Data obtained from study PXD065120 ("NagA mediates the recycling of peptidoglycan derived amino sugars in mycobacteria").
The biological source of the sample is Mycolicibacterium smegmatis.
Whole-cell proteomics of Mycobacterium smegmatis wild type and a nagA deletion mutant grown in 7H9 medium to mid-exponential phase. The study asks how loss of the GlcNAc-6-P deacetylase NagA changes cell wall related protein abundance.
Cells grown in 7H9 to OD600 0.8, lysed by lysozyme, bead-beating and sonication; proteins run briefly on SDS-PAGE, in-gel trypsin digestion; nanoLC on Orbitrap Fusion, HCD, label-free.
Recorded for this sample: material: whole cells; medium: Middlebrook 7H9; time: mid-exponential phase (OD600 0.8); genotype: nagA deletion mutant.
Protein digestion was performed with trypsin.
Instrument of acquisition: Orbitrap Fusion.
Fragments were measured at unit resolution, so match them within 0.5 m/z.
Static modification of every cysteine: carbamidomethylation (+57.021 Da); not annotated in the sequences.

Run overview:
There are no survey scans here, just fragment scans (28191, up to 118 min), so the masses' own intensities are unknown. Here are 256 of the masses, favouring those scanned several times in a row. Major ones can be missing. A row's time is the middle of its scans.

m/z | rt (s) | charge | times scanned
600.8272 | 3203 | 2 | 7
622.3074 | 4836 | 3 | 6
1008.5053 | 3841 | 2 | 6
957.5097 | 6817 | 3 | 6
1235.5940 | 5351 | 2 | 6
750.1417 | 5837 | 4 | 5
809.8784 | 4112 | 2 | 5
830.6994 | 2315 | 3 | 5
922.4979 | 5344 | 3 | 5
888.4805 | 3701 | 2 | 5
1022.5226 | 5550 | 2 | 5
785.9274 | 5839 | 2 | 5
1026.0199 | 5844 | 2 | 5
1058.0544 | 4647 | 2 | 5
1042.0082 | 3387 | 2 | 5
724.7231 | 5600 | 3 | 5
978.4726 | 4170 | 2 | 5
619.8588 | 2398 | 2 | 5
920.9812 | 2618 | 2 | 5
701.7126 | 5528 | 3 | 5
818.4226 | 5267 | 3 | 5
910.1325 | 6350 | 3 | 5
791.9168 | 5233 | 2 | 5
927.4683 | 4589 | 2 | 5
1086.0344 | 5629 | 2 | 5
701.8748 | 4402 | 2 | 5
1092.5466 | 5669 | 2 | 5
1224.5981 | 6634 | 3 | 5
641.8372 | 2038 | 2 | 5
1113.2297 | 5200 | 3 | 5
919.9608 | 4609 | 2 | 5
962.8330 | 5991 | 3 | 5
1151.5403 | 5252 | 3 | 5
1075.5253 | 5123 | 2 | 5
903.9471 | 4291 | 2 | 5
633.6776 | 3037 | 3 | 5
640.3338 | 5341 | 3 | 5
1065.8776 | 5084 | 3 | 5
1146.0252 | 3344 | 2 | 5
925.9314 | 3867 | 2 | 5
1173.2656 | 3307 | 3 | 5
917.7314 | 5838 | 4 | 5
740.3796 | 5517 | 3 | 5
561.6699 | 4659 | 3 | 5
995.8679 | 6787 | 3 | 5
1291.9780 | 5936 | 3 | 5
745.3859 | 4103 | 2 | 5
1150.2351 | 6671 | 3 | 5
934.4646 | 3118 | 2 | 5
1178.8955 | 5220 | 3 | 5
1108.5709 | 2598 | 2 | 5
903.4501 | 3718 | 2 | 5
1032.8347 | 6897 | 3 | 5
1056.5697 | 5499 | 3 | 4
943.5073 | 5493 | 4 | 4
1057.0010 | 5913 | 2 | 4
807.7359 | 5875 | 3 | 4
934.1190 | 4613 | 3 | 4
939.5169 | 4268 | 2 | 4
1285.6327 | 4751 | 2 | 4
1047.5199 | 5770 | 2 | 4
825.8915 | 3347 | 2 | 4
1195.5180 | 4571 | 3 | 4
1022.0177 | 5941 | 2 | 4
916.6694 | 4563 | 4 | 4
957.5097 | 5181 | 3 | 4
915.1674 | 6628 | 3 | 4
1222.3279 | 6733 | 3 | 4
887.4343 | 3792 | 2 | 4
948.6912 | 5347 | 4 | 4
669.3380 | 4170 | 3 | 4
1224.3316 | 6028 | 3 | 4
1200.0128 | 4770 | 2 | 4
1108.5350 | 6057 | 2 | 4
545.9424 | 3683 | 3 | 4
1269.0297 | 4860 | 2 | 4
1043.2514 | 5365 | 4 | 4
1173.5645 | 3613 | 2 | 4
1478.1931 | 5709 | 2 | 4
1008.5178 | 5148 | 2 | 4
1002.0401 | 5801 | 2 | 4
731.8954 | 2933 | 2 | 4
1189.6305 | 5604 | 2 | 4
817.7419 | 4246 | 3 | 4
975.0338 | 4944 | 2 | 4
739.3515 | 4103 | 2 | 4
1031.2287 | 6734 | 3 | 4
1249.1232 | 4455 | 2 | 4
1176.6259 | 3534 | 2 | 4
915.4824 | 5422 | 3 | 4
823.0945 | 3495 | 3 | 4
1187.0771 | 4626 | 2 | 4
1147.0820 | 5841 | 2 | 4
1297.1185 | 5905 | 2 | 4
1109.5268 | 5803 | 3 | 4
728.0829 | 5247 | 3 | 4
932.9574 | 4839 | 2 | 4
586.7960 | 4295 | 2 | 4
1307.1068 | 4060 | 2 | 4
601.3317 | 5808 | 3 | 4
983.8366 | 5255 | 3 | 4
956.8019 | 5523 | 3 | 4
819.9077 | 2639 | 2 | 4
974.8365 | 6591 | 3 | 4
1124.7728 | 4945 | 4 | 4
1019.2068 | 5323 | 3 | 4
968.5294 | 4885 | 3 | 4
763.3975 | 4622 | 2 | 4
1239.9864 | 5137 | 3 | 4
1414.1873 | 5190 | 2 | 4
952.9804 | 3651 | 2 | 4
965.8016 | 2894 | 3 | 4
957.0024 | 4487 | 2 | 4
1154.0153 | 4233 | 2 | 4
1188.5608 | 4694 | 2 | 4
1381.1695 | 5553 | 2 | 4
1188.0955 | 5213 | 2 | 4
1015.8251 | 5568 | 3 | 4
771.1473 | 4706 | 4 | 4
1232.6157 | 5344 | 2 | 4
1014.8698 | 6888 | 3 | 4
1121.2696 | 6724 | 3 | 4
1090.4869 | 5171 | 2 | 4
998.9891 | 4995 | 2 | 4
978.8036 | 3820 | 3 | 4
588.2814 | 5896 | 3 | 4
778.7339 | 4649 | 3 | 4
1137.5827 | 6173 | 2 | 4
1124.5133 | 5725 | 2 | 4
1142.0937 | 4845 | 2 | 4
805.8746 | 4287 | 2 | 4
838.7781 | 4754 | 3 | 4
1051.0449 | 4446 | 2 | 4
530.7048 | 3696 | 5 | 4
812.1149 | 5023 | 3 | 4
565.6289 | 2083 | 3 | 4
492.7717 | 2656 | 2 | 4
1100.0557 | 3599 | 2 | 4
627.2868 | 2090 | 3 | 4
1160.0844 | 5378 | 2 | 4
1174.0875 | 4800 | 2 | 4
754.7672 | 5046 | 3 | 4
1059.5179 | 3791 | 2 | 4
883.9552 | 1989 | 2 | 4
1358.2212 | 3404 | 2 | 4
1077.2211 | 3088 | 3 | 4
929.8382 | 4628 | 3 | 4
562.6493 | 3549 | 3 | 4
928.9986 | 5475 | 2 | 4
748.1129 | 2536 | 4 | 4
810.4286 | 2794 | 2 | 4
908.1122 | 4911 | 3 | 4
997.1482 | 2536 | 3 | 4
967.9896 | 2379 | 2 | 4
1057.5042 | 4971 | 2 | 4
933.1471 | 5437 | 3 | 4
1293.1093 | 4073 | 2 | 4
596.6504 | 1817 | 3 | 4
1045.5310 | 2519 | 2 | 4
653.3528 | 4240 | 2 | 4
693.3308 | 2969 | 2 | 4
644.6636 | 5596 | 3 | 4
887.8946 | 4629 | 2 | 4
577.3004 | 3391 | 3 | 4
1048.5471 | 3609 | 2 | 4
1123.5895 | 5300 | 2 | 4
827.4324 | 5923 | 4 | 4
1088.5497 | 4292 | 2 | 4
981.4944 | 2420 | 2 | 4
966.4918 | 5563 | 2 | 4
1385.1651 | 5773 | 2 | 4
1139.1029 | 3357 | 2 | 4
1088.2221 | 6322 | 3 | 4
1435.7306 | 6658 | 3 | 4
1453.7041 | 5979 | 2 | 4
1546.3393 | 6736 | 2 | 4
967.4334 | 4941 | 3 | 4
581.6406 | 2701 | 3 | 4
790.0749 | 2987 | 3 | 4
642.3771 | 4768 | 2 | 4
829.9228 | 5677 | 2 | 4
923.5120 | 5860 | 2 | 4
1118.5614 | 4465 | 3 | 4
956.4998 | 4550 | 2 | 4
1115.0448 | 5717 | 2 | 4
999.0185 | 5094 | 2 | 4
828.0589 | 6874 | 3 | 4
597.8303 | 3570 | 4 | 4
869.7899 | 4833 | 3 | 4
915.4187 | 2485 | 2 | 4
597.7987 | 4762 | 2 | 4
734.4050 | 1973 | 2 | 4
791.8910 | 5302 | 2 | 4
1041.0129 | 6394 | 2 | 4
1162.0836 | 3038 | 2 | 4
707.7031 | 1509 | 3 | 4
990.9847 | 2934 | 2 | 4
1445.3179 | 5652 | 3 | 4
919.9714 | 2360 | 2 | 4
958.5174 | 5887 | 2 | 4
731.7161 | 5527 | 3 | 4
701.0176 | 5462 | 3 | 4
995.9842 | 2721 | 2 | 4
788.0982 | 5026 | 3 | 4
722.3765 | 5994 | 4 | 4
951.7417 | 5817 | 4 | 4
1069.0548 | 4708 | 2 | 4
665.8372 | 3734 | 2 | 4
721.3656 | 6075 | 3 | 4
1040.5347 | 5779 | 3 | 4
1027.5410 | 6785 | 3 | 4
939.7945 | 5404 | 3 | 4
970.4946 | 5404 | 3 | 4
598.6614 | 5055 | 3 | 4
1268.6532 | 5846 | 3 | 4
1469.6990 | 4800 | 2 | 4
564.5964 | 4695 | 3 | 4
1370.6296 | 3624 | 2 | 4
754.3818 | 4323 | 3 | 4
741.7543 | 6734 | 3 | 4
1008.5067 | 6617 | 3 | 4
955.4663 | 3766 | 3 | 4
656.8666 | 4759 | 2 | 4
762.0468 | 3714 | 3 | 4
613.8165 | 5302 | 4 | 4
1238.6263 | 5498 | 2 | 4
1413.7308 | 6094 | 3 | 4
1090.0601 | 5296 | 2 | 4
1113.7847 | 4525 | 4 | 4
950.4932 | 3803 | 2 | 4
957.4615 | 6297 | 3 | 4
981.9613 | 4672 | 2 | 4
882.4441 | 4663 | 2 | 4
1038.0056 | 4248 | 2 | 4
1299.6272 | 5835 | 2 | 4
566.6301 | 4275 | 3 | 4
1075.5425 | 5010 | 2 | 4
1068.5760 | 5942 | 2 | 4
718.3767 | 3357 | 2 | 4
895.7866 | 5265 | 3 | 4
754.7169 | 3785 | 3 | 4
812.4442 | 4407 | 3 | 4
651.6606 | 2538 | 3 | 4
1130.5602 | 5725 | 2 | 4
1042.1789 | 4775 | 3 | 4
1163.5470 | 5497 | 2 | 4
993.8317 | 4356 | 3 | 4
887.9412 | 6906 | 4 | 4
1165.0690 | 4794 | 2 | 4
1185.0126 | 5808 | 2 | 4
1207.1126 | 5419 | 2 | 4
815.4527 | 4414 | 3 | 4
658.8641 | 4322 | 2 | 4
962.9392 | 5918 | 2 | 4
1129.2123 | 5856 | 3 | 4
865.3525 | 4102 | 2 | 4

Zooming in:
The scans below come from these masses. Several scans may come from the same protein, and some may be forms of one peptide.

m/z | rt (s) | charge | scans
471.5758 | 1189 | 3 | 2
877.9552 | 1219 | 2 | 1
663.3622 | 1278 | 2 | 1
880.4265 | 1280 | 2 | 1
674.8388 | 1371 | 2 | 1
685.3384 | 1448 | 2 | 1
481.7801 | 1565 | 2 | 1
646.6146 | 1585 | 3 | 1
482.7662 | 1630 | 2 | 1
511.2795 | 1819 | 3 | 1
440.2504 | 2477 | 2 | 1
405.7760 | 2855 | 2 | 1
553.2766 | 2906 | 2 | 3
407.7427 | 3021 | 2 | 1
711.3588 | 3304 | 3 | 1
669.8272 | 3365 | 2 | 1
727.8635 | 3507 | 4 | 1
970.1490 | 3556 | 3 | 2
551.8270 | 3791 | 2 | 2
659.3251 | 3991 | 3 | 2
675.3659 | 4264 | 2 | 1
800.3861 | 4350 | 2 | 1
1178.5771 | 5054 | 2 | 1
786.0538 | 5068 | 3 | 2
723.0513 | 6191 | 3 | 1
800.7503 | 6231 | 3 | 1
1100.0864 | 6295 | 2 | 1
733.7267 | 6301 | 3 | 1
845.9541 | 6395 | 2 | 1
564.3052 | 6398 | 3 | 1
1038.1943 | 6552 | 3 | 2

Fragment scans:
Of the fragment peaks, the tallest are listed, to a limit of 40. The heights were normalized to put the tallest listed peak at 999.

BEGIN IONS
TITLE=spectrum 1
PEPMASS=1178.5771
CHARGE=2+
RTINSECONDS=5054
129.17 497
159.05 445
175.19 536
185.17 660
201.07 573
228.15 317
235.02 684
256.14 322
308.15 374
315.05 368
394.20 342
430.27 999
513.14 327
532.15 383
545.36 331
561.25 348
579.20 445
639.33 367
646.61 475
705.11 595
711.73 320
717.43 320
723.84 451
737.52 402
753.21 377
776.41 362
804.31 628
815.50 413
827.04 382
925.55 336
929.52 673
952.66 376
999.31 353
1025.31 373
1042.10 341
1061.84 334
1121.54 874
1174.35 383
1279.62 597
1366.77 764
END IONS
Peak labels:
y1 175.19
y4 430.27
y5 545.36
y10 1121.54
y12 1279.62
y13 1366.77
y17^2+ 929.52
b2 185.17
b3 256.14
b8 804.31
b6-17 579.20
a3 or y2-18 228.15
imm. W 159.05
Putative peptide: ALAENPHAWSSAPNFAFDLAAR (0.99)

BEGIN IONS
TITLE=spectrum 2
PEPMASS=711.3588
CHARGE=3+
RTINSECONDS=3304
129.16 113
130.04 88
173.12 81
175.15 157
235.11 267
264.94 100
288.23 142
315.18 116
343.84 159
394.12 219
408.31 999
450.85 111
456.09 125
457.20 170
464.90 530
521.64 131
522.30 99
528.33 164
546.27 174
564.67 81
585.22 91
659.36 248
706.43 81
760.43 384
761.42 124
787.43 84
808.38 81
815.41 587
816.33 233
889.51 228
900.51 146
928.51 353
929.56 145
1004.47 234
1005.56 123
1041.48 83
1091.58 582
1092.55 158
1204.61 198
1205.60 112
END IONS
Peak labels:
y1 175.15
y2 288.23
y4 546.27
y5 659.36
y6 760.43
y7 889.51
y8 1004.47
y9 1091.58
y10 1204.61
b3 457.20
b4 528.33
b4^2+ 264.94
b5^2+ 315.18
b6^2+ 343.84
b7 815.41
b7^2+ 408.31
b8 928.51
b8^2+ 464.90
b9 1041.48
b9^2+ 521.64
b10^2+ 564.67
a1 129.16
a7 787.43
a8 900.51
y6 isotope 761.42
b7 isotope 816.33
b8 isotope 929.56
y8 isotope 1005.56
y9 isotope 1092.55
y10 isotope 1205.60
Putative peptide: RYHATGELLSDETIEELR (0.99)

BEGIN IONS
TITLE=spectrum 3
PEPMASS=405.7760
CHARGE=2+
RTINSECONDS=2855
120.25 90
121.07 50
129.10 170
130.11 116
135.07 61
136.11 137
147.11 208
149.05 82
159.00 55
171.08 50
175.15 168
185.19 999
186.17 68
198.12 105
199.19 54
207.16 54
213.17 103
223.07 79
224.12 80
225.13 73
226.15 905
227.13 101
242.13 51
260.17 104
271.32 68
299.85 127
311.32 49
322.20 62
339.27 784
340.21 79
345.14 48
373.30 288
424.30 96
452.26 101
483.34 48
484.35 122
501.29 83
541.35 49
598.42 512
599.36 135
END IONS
Peak labels:
y1 147.11
y2 260.17
y3 373.30
y4 501.29
y5 598.42
y5^2+ 299.85
b2 213.17
y1-18 129.10
y4-18 483.34
y4-17 484.35
a2 185.19
y5 isotope 599.36
Putative peptide: VIPQLLK (0.99)

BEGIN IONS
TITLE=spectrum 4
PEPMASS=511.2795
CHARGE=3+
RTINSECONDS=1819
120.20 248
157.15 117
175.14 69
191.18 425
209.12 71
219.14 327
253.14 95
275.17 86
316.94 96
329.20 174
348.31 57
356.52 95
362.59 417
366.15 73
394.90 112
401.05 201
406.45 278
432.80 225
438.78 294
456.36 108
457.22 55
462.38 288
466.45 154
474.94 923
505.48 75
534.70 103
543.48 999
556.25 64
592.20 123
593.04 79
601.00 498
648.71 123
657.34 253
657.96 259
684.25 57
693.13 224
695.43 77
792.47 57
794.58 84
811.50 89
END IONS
Peak labels:
y1 175.14
y3 329.20
y6^2+ 356.52
y7 811.50
y7^2+ 406.45
y8^2+ 474.94
y8^3+ 316.94
y9^2+ 543.48
y9^3+ 362.59
y10^2+ 601.00
y10^3+ 401.05
y11^2+ 657.34
y11^3+ 438.78
y12^2+ 693.13
y12^3+ 462.38
b2 219.14
y1-18 157.15
y6-17 695.43
a2 191.18
a5 556.25
precursor-18^3+ 505.48
imm. F 120.20
Putative peptide: FALDHHVNLRPGR (0.99)

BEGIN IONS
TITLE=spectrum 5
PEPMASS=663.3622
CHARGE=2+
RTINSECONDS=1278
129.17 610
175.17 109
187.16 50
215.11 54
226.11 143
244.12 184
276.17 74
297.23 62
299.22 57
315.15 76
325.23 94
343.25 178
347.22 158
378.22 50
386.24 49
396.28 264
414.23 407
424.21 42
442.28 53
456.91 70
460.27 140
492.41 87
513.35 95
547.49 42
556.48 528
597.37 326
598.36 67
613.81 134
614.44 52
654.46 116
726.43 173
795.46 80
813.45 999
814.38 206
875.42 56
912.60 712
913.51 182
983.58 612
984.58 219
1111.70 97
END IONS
Peak labels:
y1 175.17
y2 276.17
y3 347.22
y4 460.27
y5 597.37
y6 726.43
y7 813.45
y8 912.60
y8^2+ 456.91
y9 983.58
y9^2+ 492.41
y10 1111.70
y10^2+ 556.48
y11^2+ 613.81
b2 215.11
b3 343.25
b4 414.23
b5 513.35
y4-18 442.28
y7-18 795.46
y10-18^2+ 547.49
b3-18 325.23
b4-18 396.28
a2 187.16
a3 315.15
a4 386.24
precursor-18^2+ 654.46
y5 isotope 598.36
y7 isotope 814.38
y8 isotope 913.51
y9 isotope 984.58
Putative peptide: VDKAVSEHLATR (0.99)

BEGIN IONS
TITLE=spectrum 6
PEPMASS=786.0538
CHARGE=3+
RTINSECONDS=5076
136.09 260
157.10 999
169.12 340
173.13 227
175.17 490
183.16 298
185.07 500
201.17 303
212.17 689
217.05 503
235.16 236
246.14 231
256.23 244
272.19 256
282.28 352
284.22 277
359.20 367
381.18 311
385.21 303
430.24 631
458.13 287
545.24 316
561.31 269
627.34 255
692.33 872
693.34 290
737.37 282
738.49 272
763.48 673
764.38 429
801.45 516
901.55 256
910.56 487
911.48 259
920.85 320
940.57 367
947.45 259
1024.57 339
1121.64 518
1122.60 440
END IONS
Same neutral mass as scan 1, at another charge and at about the same time. Shared peaks include that scan's b2, b3, y1, y4, y5 and y10.
Peak labels:
y1 175.17
y2 246.14
y4 430.24
y5 545.24
y6 692.33
y7 763.48
y8 910.56
y9 1024.57
y10 1121.64
y10^2+ 561.31
b2 185.07
b3 256.23
b4 385.21
a2 or y1-18 157.10
y6 isotope 693.34
y7 isotope 764.38
y8 isotope 911.48
y10 isotope 1122.60
Putative peptide: ALAENPHAWSSAPNFAFDLAAR (0.99)

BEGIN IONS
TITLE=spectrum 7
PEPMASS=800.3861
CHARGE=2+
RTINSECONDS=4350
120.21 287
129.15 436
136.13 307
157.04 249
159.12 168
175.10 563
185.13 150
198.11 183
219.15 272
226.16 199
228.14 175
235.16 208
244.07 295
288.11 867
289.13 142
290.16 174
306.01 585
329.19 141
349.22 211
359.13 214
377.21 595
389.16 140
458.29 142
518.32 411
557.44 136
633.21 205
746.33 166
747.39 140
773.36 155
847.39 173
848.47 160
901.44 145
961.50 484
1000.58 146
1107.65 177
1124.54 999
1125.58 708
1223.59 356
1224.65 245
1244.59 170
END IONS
Peak labels:
y1 175.10
y2 290.16
y3 389.16
y4 518.32
y5 633.21
y6 746.33
y7 847.39
y8 961.50
y9 1124.54
y10 1223.59
b2 159.12
b3 306.01
b4 377.21
y1-18 157.04
b3-18 288.11
b4-18 359.13
b5-18 458.29
a4 349.22
imm. F 120.21
imm. Y 136.13
y9 isotope 1125.58
y10 isotope 1224.65
Putative peptide: ASFAVYNTLDEVDR (0.99)

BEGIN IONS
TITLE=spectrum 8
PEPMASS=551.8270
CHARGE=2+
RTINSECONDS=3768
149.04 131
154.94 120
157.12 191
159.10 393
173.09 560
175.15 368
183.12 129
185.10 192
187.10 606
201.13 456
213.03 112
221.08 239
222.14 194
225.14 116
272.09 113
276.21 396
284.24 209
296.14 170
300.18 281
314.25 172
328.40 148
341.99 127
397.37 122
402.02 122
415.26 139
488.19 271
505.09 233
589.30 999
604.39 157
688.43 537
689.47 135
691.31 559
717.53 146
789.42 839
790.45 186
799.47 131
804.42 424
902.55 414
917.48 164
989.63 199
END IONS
Peak labels:
y1 175.15
y4 488.19
y5 589.30
y6 688.43
y7 789.42
y8 902.55
y9 989.63
b2 201.13
b3 314.25
b4 415.26
b8 799.47
y1-18 157.12
b2-18 183.12
b3-18 296.14
b4-18 397.37
a2 173.09
y6 isotope 689.47
y7 isotope 790.45
Putative peptide: LSLTVTLAER (0.99)

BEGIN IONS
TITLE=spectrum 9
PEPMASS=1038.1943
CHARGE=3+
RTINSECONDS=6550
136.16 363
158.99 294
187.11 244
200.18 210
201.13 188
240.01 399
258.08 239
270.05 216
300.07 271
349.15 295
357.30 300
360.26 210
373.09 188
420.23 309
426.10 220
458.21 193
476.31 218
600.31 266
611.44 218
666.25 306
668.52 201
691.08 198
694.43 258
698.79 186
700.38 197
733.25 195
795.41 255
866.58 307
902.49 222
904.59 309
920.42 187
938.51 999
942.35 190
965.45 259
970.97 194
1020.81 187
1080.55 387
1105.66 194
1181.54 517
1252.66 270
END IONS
Peak labels:
y3 349.15
y4 420.23
y6 666.25
y7 795.41
y8 866.58
y9 965.45
y10 1080.55
y11 1181.54
y12 1252.66
b2 187.11
b3 258.08
b4 357.30
b9 920.42
b9-18 902.49
a5 476.31
Putative peptide: VSAVFADTEPTVVLTTSAAATDVAEFVASSR (0.90)

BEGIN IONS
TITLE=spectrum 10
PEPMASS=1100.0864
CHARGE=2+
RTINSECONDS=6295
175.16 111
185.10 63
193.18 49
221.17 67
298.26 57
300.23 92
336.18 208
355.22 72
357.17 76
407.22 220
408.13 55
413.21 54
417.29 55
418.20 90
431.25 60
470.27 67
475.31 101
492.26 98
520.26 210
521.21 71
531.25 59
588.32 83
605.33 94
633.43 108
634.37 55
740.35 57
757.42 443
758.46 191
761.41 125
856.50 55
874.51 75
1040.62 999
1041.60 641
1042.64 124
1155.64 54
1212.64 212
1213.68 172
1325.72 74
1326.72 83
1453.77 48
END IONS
Peak labels:
y1 175.16
y3 417.29
y7 757.42
y10 1040.62
y11 1155.64
y12 1212.64
y15 1453.77
b2 221.17
b3 336.18
b4 407.22
b5 520.26
b6 633.43
b9 874.51
y7-17 740.35
b14-17 1326.72
a2 193.18
a5 492.26
a6 605.33
b4 isotope 408.13
b5 isotope 521.21
b6 isotope 634.37
y7 isotope 758.46
y10 isotope 1041.60
y12 isotope 1213.68
Putative peptide: GYDAILLGAIGDPSVPSGVLER (0.99)

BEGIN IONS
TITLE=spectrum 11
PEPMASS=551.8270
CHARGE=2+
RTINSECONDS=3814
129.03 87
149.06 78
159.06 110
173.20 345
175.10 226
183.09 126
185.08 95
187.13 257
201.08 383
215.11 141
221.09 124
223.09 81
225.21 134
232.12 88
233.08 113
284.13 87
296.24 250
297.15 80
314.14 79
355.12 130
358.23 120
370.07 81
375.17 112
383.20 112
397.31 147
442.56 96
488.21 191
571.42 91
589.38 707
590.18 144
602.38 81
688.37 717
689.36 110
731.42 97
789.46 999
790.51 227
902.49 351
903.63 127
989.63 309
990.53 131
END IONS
The same precursor as scan 8. Recurring here: scan 8's b3, y1, y4, y5, y6, y7, y8 and y9.
Peak labels:
y1 175.10
y3 375.17
y4 488.21
y5 589.38
y6 688.37
y7 789.46
y8 902.49
y9 989.63
b2 201.08
b3 314.14
y3-17 358.23
b2-18 183.09
b3-18 296.24
b4-18 397.31
a2 173.20
y6 isotope 689.36
y7 isotope 790.51
y8 isotope 903.63
y9 isotope 990.53
Putative peptide: LSLTVTLAER (0.99)

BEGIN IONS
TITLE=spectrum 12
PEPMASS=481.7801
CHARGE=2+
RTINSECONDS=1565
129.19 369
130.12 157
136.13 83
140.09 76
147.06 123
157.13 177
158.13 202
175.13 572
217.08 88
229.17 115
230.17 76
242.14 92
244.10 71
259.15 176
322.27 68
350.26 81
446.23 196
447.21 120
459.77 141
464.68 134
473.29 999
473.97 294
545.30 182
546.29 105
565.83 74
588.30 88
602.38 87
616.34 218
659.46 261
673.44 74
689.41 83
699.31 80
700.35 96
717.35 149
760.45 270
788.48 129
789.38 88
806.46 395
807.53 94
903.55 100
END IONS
Peak labels:
y1 175.13
y6 602.38
y7 659.46
y8 806.46
b5 545.30
b6 616.34
b7 717.35
b8 788.48
y1-18 157.13
y1-17 158.13
y2-17 229.17
b7-18 699.31
b7-17 700.35
a1 129.19
a7 689.41
a8 760.45
y8 isotope 807.53
Putative peptide: RFGIAATAR (0.99)

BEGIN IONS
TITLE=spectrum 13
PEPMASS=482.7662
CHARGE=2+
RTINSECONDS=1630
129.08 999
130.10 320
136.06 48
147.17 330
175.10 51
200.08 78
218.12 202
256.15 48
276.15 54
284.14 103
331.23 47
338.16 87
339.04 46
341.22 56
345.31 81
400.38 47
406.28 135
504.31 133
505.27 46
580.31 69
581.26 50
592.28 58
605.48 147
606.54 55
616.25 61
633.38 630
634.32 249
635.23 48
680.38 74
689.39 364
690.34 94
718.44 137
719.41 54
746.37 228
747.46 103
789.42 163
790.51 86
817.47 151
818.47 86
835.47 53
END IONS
Peak labels:
y1 147.17
y2 218.12
y4 406.28
y5 592.28
y6 689.39
y7 817.47
b2 276.15
b6 747.46
b7 818.47
y1-18 129.08
a3 345.31
y6 isotope 690.34
Putative peptide: FKPWTSAK (0.99)

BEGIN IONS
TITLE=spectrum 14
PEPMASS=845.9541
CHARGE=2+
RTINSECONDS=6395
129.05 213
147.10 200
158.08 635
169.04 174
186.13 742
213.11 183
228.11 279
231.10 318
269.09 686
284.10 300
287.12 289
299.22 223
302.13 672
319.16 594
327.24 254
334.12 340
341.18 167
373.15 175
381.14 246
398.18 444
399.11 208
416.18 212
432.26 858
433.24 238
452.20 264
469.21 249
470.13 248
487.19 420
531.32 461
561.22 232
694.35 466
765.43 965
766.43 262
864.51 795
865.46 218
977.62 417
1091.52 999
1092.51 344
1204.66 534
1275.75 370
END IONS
Peak labels:
y1 147.10
y3 319.16
y4 432.26
y5 531.32
y6 694.35
y7 765.43
y8 864.51
y9 977.62
y10 1091.52
y11 1204.66
y12 1275.75
b2 186.13
b3 287.12
b4 416.18
b5 487.19
y1-18 129.05
y3-17 302.13
b2-17 169.04
b3-18 269.09
b4-18 398.18
b5-18 469.21
a2 158.08
y4 isotope 433.24
y7 isotope 766.43
y8 isotope 865.46
y10 isotope 1092.51
Putative peptide: NATEAINLVAYVLGDK (0.99)

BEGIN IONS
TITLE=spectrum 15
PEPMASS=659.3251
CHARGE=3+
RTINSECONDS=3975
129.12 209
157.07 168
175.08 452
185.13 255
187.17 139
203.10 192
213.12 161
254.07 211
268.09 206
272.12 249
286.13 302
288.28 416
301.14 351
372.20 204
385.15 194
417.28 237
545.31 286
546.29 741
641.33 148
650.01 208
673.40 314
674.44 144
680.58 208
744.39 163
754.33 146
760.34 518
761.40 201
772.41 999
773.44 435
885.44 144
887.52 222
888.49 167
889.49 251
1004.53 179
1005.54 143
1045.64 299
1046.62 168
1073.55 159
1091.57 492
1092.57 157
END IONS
Against scan 2, this peptide measures about 156.10 Da lighter. Recurring here: that scan's y1, y2, y4, y6, y7, y8 and y9. Shifted by that mass: scan 2's b3 to 301.14 (b2 here), b4 to 372.20 (b3 here), b8 to 772.41 (b7 here), b9 to 885.44 (b8 here).
Peak labels:
y1 175.08
y2 288.28
y3 417.28
y4 546.29
y6 760.34
y7 889.49
y8 1004.53
y9 1091.57
b2 301.14
b3 372.20
b7 772.41
b8 885.44
y1-18 157.07
y9-18 1073.55
b7-18 754.33
a7 744.39
b6-18 or y5-18 641.33
y6 isotope 761.40
b7 isotope 773.44
y8 isotope 1005.54
y9 isotope 1092.57
Putative peptide: YHATGELLSDETIEELR (0.99)

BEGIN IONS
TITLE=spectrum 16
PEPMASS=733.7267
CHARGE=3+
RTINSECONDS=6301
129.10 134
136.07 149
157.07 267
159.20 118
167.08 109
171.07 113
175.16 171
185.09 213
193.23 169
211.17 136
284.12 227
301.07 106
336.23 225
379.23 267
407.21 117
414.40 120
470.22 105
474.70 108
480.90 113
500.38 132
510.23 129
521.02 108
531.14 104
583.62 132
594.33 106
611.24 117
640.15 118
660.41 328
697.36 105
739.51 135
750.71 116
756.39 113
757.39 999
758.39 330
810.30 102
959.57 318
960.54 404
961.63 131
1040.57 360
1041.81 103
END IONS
Same neutral mass as scan 10, at another charge and at about the same time. Recurring here: that scan's b3, b4, y1, y7 and y10.
Peak labels:
y1 175.16
y6 660.41
y7 757.39
y10 1040.57
y10^2+ 521.02
b3 336.23
b4 407.21
y1-18 157.07
y7-18 739.51
a10 959.57
a4 or y7^2+ 379.23
imm. Y 136.07
y7 isotope 758.39
Putative peptide: GYDAILLGAIGDPSVPSGVLER (0.90)

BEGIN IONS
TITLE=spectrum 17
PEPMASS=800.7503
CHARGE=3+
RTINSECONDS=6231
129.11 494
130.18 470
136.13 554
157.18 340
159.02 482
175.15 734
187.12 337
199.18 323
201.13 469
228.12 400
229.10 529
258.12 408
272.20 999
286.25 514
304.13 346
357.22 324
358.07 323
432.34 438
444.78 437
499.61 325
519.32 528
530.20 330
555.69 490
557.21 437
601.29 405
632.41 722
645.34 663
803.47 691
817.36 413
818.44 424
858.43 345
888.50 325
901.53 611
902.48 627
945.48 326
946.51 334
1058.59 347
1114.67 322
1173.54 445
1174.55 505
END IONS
Peak labels:
y1 175.15
y2 304.13
y4 432.34
y5 519.32
y6 632.41
y9 901.53
y12 1114.67
b2 258.12
b7 817.36
b8 888.50
b8^2+ 444.78
b9 945.48
b10 1058.59
b11 1173.54
y1-18 157.18
a1 129.11
Putative peptide: RTSDEDLAGLDLGGVVGIISGAER (0.99)

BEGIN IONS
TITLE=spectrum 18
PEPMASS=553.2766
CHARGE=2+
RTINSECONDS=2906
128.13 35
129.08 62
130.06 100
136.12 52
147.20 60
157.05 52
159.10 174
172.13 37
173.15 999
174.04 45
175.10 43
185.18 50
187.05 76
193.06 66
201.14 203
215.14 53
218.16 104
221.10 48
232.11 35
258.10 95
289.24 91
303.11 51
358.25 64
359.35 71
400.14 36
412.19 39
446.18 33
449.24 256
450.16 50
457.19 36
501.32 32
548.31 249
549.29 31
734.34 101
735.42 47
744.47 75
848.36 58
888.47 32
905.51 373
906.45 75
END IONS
Peak labels: nothing assigned
Putative peptide: no peptide assigned

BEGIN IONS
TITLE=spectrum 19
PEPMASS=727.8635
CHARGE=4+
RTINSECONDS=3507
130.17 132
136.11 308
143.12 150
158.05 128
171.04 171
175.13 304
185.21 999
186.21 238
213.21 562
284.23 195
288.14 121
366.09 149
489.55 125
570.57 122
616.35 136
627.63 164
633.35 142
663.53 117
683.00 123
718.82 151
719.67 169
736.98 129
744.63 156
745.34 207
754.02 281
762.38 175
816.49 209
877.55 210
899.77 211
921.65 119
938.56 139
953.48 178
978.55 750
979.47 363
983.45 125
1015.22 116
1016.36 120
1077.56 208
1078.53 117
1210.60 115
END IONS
Peak labels:
y1 175.13
y6 633.35
y7 762.38
y8 877.55
y9 978.55
y10 1077.56
y19^2+ 1015.22
y26^3+ 899.77
b2 213.21
b3 284.23
b20^2+ 1016.36
y1-17 158.05
y6-17 616.35
a2 185.21
imm. Y 136.11
y9 isotope 979.47
y10 isotope 1078.53
Putative peptide: IVAAATESHPAFSASYDLVTDETGATKR (0.90)

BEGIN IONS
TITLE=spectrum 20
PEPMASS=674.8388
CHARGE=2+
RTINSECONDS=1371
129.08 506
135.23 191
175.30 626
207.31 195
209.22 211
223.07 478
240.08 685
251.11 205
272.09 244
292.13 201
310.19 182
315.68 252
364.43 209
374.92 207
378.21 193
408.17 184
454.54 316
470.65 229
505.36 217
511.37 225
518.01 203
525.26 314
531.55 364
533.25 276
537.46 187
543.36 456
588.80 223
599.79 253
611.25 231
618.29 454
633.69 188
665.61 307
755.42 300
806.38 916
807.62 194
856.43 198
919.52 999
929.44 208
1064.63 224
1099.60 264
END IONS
Peak labels:
y1 175.30
y5 531.55
y6 618.29
y8 806.38
y9 919.52
y11^2+ 588.80
b5 543.36
b6^2+ 315.68
b5-18 525.26
precursor-18^2+ 665.61
Putative peptide: GDEKLSTSAVGER (0.99)

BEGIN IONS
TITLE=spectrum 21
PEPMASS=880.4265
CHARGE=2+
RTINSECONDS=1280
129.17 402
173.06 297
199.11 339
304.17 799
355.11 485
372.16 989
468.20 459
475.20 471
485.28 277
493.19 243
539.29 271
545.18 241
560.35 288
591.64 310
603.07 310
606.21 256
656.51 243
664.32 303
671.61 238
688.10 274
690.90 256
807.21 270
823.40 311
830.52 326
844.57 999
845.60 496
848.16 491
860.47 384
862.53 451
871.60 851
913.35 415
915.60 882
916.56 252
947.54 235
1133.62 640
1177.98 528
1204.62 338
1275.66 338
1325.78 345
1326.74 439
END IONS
Peak labels:
y3 304.17
y6 560.35
y9 860.47
y12 1133.62
y13 1204.62
y13^2+ 603.07
y14 1275.66
b3 372.16
b4 485.28
b3-17 355.11
b4-17 468.20
b5-17 539.29
a7 656.51
precursor-18^2+ 871.60
Putative peptide: QDQLAAGTDGKDGKAPTS (0.90)

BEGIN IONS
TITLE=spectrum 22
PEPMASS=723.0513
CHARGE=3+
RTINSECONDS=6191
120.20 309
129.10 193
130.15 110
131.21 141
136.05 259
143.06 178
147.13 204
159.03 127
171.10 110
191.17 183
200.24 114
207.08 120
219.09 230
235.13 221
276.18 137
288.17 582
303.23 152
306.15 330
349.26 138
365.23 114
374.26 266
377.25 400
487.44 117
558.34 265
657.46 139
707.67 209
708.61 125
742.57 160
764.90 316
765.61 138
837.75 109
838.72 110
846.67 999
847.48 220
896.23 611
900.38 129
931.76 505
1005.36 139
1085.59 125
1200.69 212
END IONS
Relative to scan 7, this peptide measures about 567.37 Da heavier. Recurring here: that scan's b2, b3 and b4. Moved by the same mass: scan 7's y1 to 742.57 (y7 here), y4 to 1085.59 (y10 here), y5 to 1200.69 (y11 here).
Peak labels:
y1 147.13
y3 303.23
y4 374.26
y7 742.57
y10 1085.59
y11 1200.69
y12^2+ 657.46
y14^2+ 764.90
y15^2+ 846.67
y16^2+ 896.23
y17^2+ 931.76
y18^2+ 1005.36
b2 159.03
b3 306.15
b4 377.25
y1-18 129.10
b3-18 288.17
imm. F 120.20
imm. Y 136.05
Putative peptide: ASFAVYNTLDEVDRLVAGVK (0.99)

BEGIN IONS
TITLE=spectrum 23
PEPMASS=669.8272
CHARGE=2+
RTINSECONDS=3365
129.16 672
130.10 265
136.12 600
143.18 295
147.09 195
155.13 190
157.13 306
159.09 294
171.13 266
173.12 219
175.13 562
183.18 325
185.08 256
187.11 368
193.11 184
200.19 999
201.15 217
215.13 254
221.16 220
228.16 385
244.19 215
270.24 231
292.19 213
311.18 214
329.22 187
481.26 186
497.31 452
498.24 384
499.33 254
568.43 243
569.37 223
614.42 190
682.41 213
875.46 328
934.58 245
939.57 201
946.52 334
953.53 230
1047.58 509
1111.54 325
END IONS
Peak labels:
y1 175.13
y7 939.57
y9 1111.54
b2 228.16
b3 329.22
y1-18 157.13
b3-18 311.18
a2 200.19
Putative peptide: NLTANFDQLM[Oxidation]R (0.90)

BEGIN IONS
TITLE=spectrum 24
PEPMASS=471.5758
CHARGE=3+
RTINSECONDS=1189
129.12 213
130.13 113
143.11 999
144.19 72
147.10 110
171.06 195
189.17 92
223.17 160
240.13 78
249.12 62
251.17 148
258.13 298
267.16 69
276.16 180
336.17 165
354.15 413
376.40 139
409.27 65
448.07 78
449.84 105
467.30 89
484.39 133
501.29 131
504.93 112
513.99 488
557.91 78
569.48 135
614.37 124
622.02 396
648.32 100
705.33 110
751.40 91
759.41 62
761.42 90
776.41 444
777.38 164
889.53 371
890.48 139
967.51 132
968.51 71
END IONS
Peak labels:
y1 147.10
y2 276.16
y6 705.33
y7 776.41
y8 889.53
y9^2+ 513.99
y11^2+ 622.02
b2 171.06
b3 258.13
y1-18 129.12
y7-17 759.41
y9-18^2+ 504.93
b3-18 240.13
a2 143.11
b11^2+ or y10-18^2+ 569.48
y7 isotope 777.38
y8 isotope 890.48
Putative peptide: AVSEHLATRGDEK (0.99)

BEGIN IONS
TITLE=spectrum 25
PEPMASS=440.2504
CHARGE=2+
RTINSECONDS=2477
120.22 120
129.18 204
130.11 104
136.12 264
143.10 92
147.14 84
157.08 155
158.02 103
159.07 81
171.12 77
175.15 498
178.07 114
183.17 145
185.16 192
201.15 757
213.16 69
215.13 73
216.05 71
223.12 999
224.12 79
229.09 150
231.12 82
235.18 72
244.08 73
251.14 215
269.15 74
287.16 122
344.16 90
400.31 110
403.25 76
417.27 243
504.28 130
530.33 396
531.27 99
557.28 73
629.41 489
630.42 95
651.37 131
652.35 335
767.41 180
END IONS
Peak labels:
y1 175.15
y3 417.27
y4 530.33
y5 629.41
b2 251.14
y1-18 157.08
y2-17 287.16
y3-17 400.31
a2 223.12
imm. Y 136.12
y4 isotope 531.27
y5 isotope 630.42
Putative peptide: SYVILER (0.99)

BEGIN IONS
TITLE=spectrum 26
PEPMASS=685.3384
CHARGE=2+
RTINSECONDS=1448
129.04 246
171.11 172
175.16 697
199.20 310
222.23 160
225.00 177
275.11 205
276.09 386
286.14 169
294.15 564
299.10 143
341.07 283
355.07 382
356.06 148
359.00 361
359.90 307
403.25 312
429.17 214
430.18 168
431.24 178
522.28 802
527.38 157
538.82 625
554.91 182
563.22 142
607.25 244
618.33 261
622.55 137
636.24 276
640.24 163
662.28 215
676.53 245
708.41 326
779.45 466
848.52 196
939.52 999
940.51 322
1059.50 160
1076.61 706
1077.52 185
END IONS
Peak labels:
y1 175.16
y4 522.28
y5 708.41
y5^2+ 355.07
y6 779.45
y7 939.52
y8 1076.61
y8^2+ 538.82
y9^2+ 607.25
b3 294.15
b4 431.24
b6 662.28
b7 848.52
y8-17 1059.50
b3-18 276.09
a2 129.04
a4 403.25
precursor-18^2+ 676.53
y7 isotope 940.51
y8 isotope 1077.52
Putative peptide: VGHHCAWPLHR (0.99)

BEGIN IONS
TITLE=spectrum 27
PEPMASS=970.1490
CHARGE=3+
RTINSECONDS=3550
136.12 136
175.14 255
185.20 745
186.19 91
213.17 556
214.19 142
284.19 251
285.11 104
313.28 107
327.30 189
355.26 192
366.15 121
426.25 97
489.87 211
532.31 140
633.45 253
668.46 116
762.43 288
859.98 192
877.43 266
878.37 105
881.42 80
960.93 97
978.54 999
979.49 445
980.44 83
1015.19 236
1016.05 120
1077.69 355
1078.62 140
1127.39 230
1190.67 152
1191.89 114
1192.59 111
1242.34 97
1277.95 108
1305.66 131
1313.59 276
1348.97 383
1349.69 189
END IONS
The same neutral mass as scan 19, in a different charge state. Shared peaks include that scan's b3, y1, y6, y7, y8, y9, y10 and y19^2+.
Peak labels:
y1 175.14
y5 532.31
y6 633.45
y7 762.43
y8 877.43
y9 978.54
y10 1077.69
y11 1190.67
y12 1305.66
y19^2+ 1015.19
y21^2+ 1127.39
y23^2+ 1242.34
y24^2+ 1277.95
y25^2+ 1313.59
y26^2+ 1348.97
b2 213.17
b3 284.19
b4 355.26
b5 426.25
b17^2+ 859.98
b14-18^2+ 668.46
a2 185.20
a4 327.30
imm. Y 136.12
y8 isotope 878.37
y9 isotope 979.49
y10 isotope 1078.62
Putative peptide: IVAAATESHPAFSASYDLVTDETGATKR (0.99)

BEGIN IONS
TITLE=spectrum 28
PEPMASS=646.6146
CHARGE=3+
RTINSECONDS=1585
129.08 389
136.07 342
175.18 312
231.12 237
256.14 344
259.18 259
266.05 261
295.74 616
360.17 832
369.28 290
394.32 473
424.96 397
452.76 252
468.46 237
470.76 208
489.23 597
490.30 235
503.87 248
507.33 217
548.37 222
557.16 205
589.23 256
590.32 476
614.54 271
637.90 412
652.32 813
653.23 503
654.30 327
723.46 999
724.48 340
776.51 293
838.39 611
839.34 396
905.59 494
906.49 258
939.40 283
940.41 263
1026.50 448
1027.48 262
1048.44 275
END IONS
Peak labels:
y1 175.18
y3 360.17
y4 489.23
y5 652.32
y6 723.46
y7 838.39
y8 939.40
y9 1026.50
y15^2+ 905.59
b2 129.08
b3 266.05
b4 394.32
b5 507.33
imm. Y 136.07
y6 isotope 724.48
y7 isotope 839.34
y9 isotope 1027.48
Putative peptide: GAHQLM[Oxidation]EESTDAYEQGR (0.99)

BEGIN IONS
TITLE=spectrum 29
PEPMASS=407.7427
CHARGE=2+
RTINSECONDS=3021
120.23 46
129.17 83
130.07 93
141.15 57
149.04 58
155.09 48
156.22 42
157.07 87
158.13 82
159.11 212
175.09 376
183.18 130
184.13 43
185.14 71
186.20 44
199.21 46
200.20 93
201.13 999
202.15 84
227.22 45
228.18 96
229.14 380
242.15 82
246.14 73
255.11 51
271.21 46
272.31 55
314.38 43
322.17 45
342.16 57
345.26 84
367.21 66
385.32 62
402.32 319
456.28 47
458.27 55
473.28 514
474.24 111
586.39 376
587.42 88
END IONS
Peak labels:
y1 175.09
y2 246.14
y3 345.26
y4 402.32
y5 473.28
y6 586.39
b2 229.14
b3 342.16
y1-18 157.07
y2-18 228.18
y5-17 456.28
a2 201.13
y5 isotope 474.24
y6 isotope 587.42
Putative peptide: DLLAGVAR (0.99)

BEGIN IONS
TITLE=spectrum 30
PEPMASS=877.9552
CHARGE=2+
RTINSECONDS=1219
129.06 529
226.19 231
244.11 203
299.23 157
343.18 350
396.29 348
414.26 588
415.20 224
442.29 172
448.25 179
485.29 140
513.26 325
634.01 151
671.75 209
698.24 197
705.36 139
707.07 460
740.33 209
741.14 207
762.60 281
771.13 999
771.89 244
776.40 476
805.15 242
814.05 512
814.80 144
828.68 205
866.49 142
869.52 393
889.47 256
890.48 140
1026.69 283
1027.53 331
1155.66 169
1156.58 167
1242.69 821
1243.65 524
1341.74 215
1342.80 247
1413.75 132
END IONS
Relative to scan 24, this peptide measures about 342.19 Da heavier. Shared peaks include that scan's y6, y7 and y8. Moved by the same mass: that scan's b2 to 513.26 (b5 here).
Peak labels:
y4 448.25
y6 705.36
y7 776.40
y8 889.47
y9 1026.69
y10 1155.66
y11 1242.69
y12 1341.74
y13^2+ 707.07
y14^2+ 771.13
y15^2+ 828.68
b3 343.18
b4 414.26
b5 513.26
b8 866.49
b14^2+ 740.33
b15^2+ 805.15
y1-18 129.06
b4-18 396.29
a5 485.29
b4 isotope 415.20
y8 isotope 890.48
y11 isotope 1243.65
Putative peptide: VDKAVSEHLATRGDEK (0.99)

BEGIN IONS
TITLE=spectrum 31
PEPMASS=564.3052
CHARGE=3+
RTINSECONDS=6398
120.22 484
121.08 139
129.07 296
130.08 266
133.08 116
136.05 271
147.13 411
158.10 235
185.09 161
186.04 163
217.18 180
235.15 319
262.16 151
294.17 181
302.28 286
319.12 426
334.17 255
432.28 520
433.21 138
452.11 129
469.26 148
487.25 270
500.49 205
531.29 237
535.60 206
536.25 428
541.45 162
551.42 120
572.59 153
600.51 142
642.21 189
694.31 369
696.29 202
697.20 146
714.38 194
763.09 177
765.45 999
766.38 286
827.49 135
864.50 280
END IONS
The same neutral mass as scan 14, at another charge and at about the same time. Shared peaks include scan 14's b5, y1, y3, y4, y5, y6, y7 and y8.
Peak labels:
y1 147.13
y2 262.16
y3 319.12
y4 432.28
y5 531.29
y6 694.31
y7 765.45
y8 864.50
b2 186.04
b5 487.25
b7 714.38
b8 827.49
y1-18 129.07
b5-18 469.26
b7-18 696.29
a2 158.10
imm. Y 136.05
y4 isotope 433.21
y7 isotope 766.38
Putative peptide: NATEAINLVAYVLGDK (0.99)

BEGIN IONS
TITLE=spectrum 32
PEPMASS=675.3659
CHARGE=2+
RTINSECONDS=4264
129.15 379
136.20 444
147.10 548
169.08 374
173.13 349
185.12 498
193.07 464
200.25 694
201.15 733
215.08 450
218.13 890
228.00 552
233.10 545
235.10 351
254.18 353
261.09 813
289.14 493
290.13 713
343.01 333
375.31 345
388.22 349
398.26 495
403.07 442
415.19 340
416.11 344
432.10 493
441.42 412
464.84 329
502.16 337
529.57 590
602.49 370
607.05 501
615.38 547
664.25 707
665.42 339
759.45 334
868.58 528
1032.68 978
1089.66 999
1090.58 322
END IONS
Peak labels:
y6 664.25
y10 1032.68
y11 1089.66
b2 261.09
b4 415.19
a2 233.10
a3 290.13
imm. Y 136.20
y6 isotope 665.42
y11 isotope 1090.58
Putative peptide: M[Oxidation]LGPTGIGVLYGR (0.90)

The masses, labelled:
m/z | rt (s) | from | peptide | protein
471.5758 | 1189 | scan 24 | AVSEHLATRGDEK | leuB
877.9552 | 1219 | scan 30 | VDKAVSEHLATRGDEK | leuB
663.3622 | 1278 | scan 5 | VDKAVSEHLATR | leuB
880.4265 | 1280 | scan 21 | QDQLAAGTDGKDGKAPTS | Histidine triad (HIT) protein (I7G0X1)
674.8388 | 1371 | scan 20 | GDEKLSTSAVGER | leuB
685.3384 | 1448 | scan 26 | VGHHCAWPLHR | csd
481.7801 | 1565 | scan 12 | RFGIAATAR | csd
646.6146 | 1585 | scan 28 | GAHQLM[Oxidation]EESTDAYEQGR | csd
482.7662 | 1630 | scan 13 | FKPWTSAK | ethA
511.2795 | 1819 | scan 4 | FALDHHVNLRPGR | leuB
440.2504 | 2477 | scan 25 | SYVILER | ethA
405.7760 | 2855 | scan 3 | VIPQLLK | Histidine triad (HIT) protein (I7G0X1)
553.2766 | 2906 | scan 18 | unassigned | -
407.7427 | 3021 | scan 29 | DLLAGVAR | sigH
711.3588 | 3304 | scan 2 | RYHATGELLSDETIEELR | leuB
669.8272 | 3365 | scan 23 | NLTANFDQLM[Oxidation]R | fadD28
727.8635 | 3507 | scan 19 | IVAAATESHPAFSASYDLVTDETGATKR | Glycolipid-binding domain-containing protein (I7FUL5)
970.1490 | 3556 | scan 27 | IVAAATESHPAFSASYDLVTDETGATKR | Glycolipid-binding domain-containing protein (I7FUL5)
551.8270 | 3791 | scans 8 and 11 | LSLTVTLAER | Glycolipid-binding domain-containing protein (I7FUL5)
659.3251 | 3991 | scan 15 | YHATGELLSDETIEELR | leuB
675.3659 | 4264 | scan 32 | M[Oxidation]LGPTGIGVLYGR | csd
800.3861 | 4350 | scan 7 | ASFAVYNTLDEVDR | csd
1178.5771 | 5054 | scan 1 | ALAENPHAWSSAPNFAFDLAAR | fadD28
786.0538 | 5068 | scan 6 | ALAENPHAWSSAPNFAFDLAAR | fadD28
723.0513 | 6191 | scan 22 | ASFAVYNTLDEVDRLVAGVK | csd
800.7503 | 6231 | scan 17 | RTSDEDLAGLDLGGVVGIISGAER | fadD28
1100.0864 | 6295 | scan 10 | GYDAILLGAIGDPSVPSGVLER | leuB
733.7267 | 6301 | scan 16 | GYDAILLGAIGDPSVPSGVLER | leuB
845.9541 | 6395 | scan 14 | NATEAINLVAYVLGDK | csd
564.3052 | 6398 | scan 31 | NATEAINLVAYVLGDK | csd
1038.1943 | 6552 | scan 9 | VSAVFADTEPTVVLTTSAAATDVAEFVASSR | fadD28

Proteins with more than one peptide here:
- Scans 1, 6, 9, 17 and 23: 4 peptides of Acyl-CoA synthase (fadD28, Q2M5K3). These scans cover residues 96-126, 180-190 and 248-293 of its 569 residues.
- Scans 2, 4, 5, 10, 15, 16, 20, 24 and 30: 8 peptides of 3-isopropylmalate dehydrogenase (leuB, I7G821). These scans cover residues 45-84, 92-104 and 311-335 of its 340 residues.
- Scans 3 and 21: 2 peptides of Histidine triad (HIT) protein (MSMEI_2858, I7G0X1). These scans cover residues 169-175 and 188-205 of its 205 residues.
- Scans 7, 12, 14, 22, 26, 28, 31 and 32: 7 peptides of Cysteine desulfurase (csd, I7FDC2). These scans cover residues 62-78, 97-112, 233-245 and 368-407 of its 414 residues.
- Scans 8, 11, 19 and 27: 2 peptides of Glycolipid-binding domain-containing protein (MSMEI_6164, I7FUL5). These scans cover residues 48-85 of its 200 residues.
- Scans 13 and 25: 2 peptides of FAD-containing monooxygenase EthA (ethA, A0R665). These scans cover residues 31-37 and 66-73 of its 492 residues.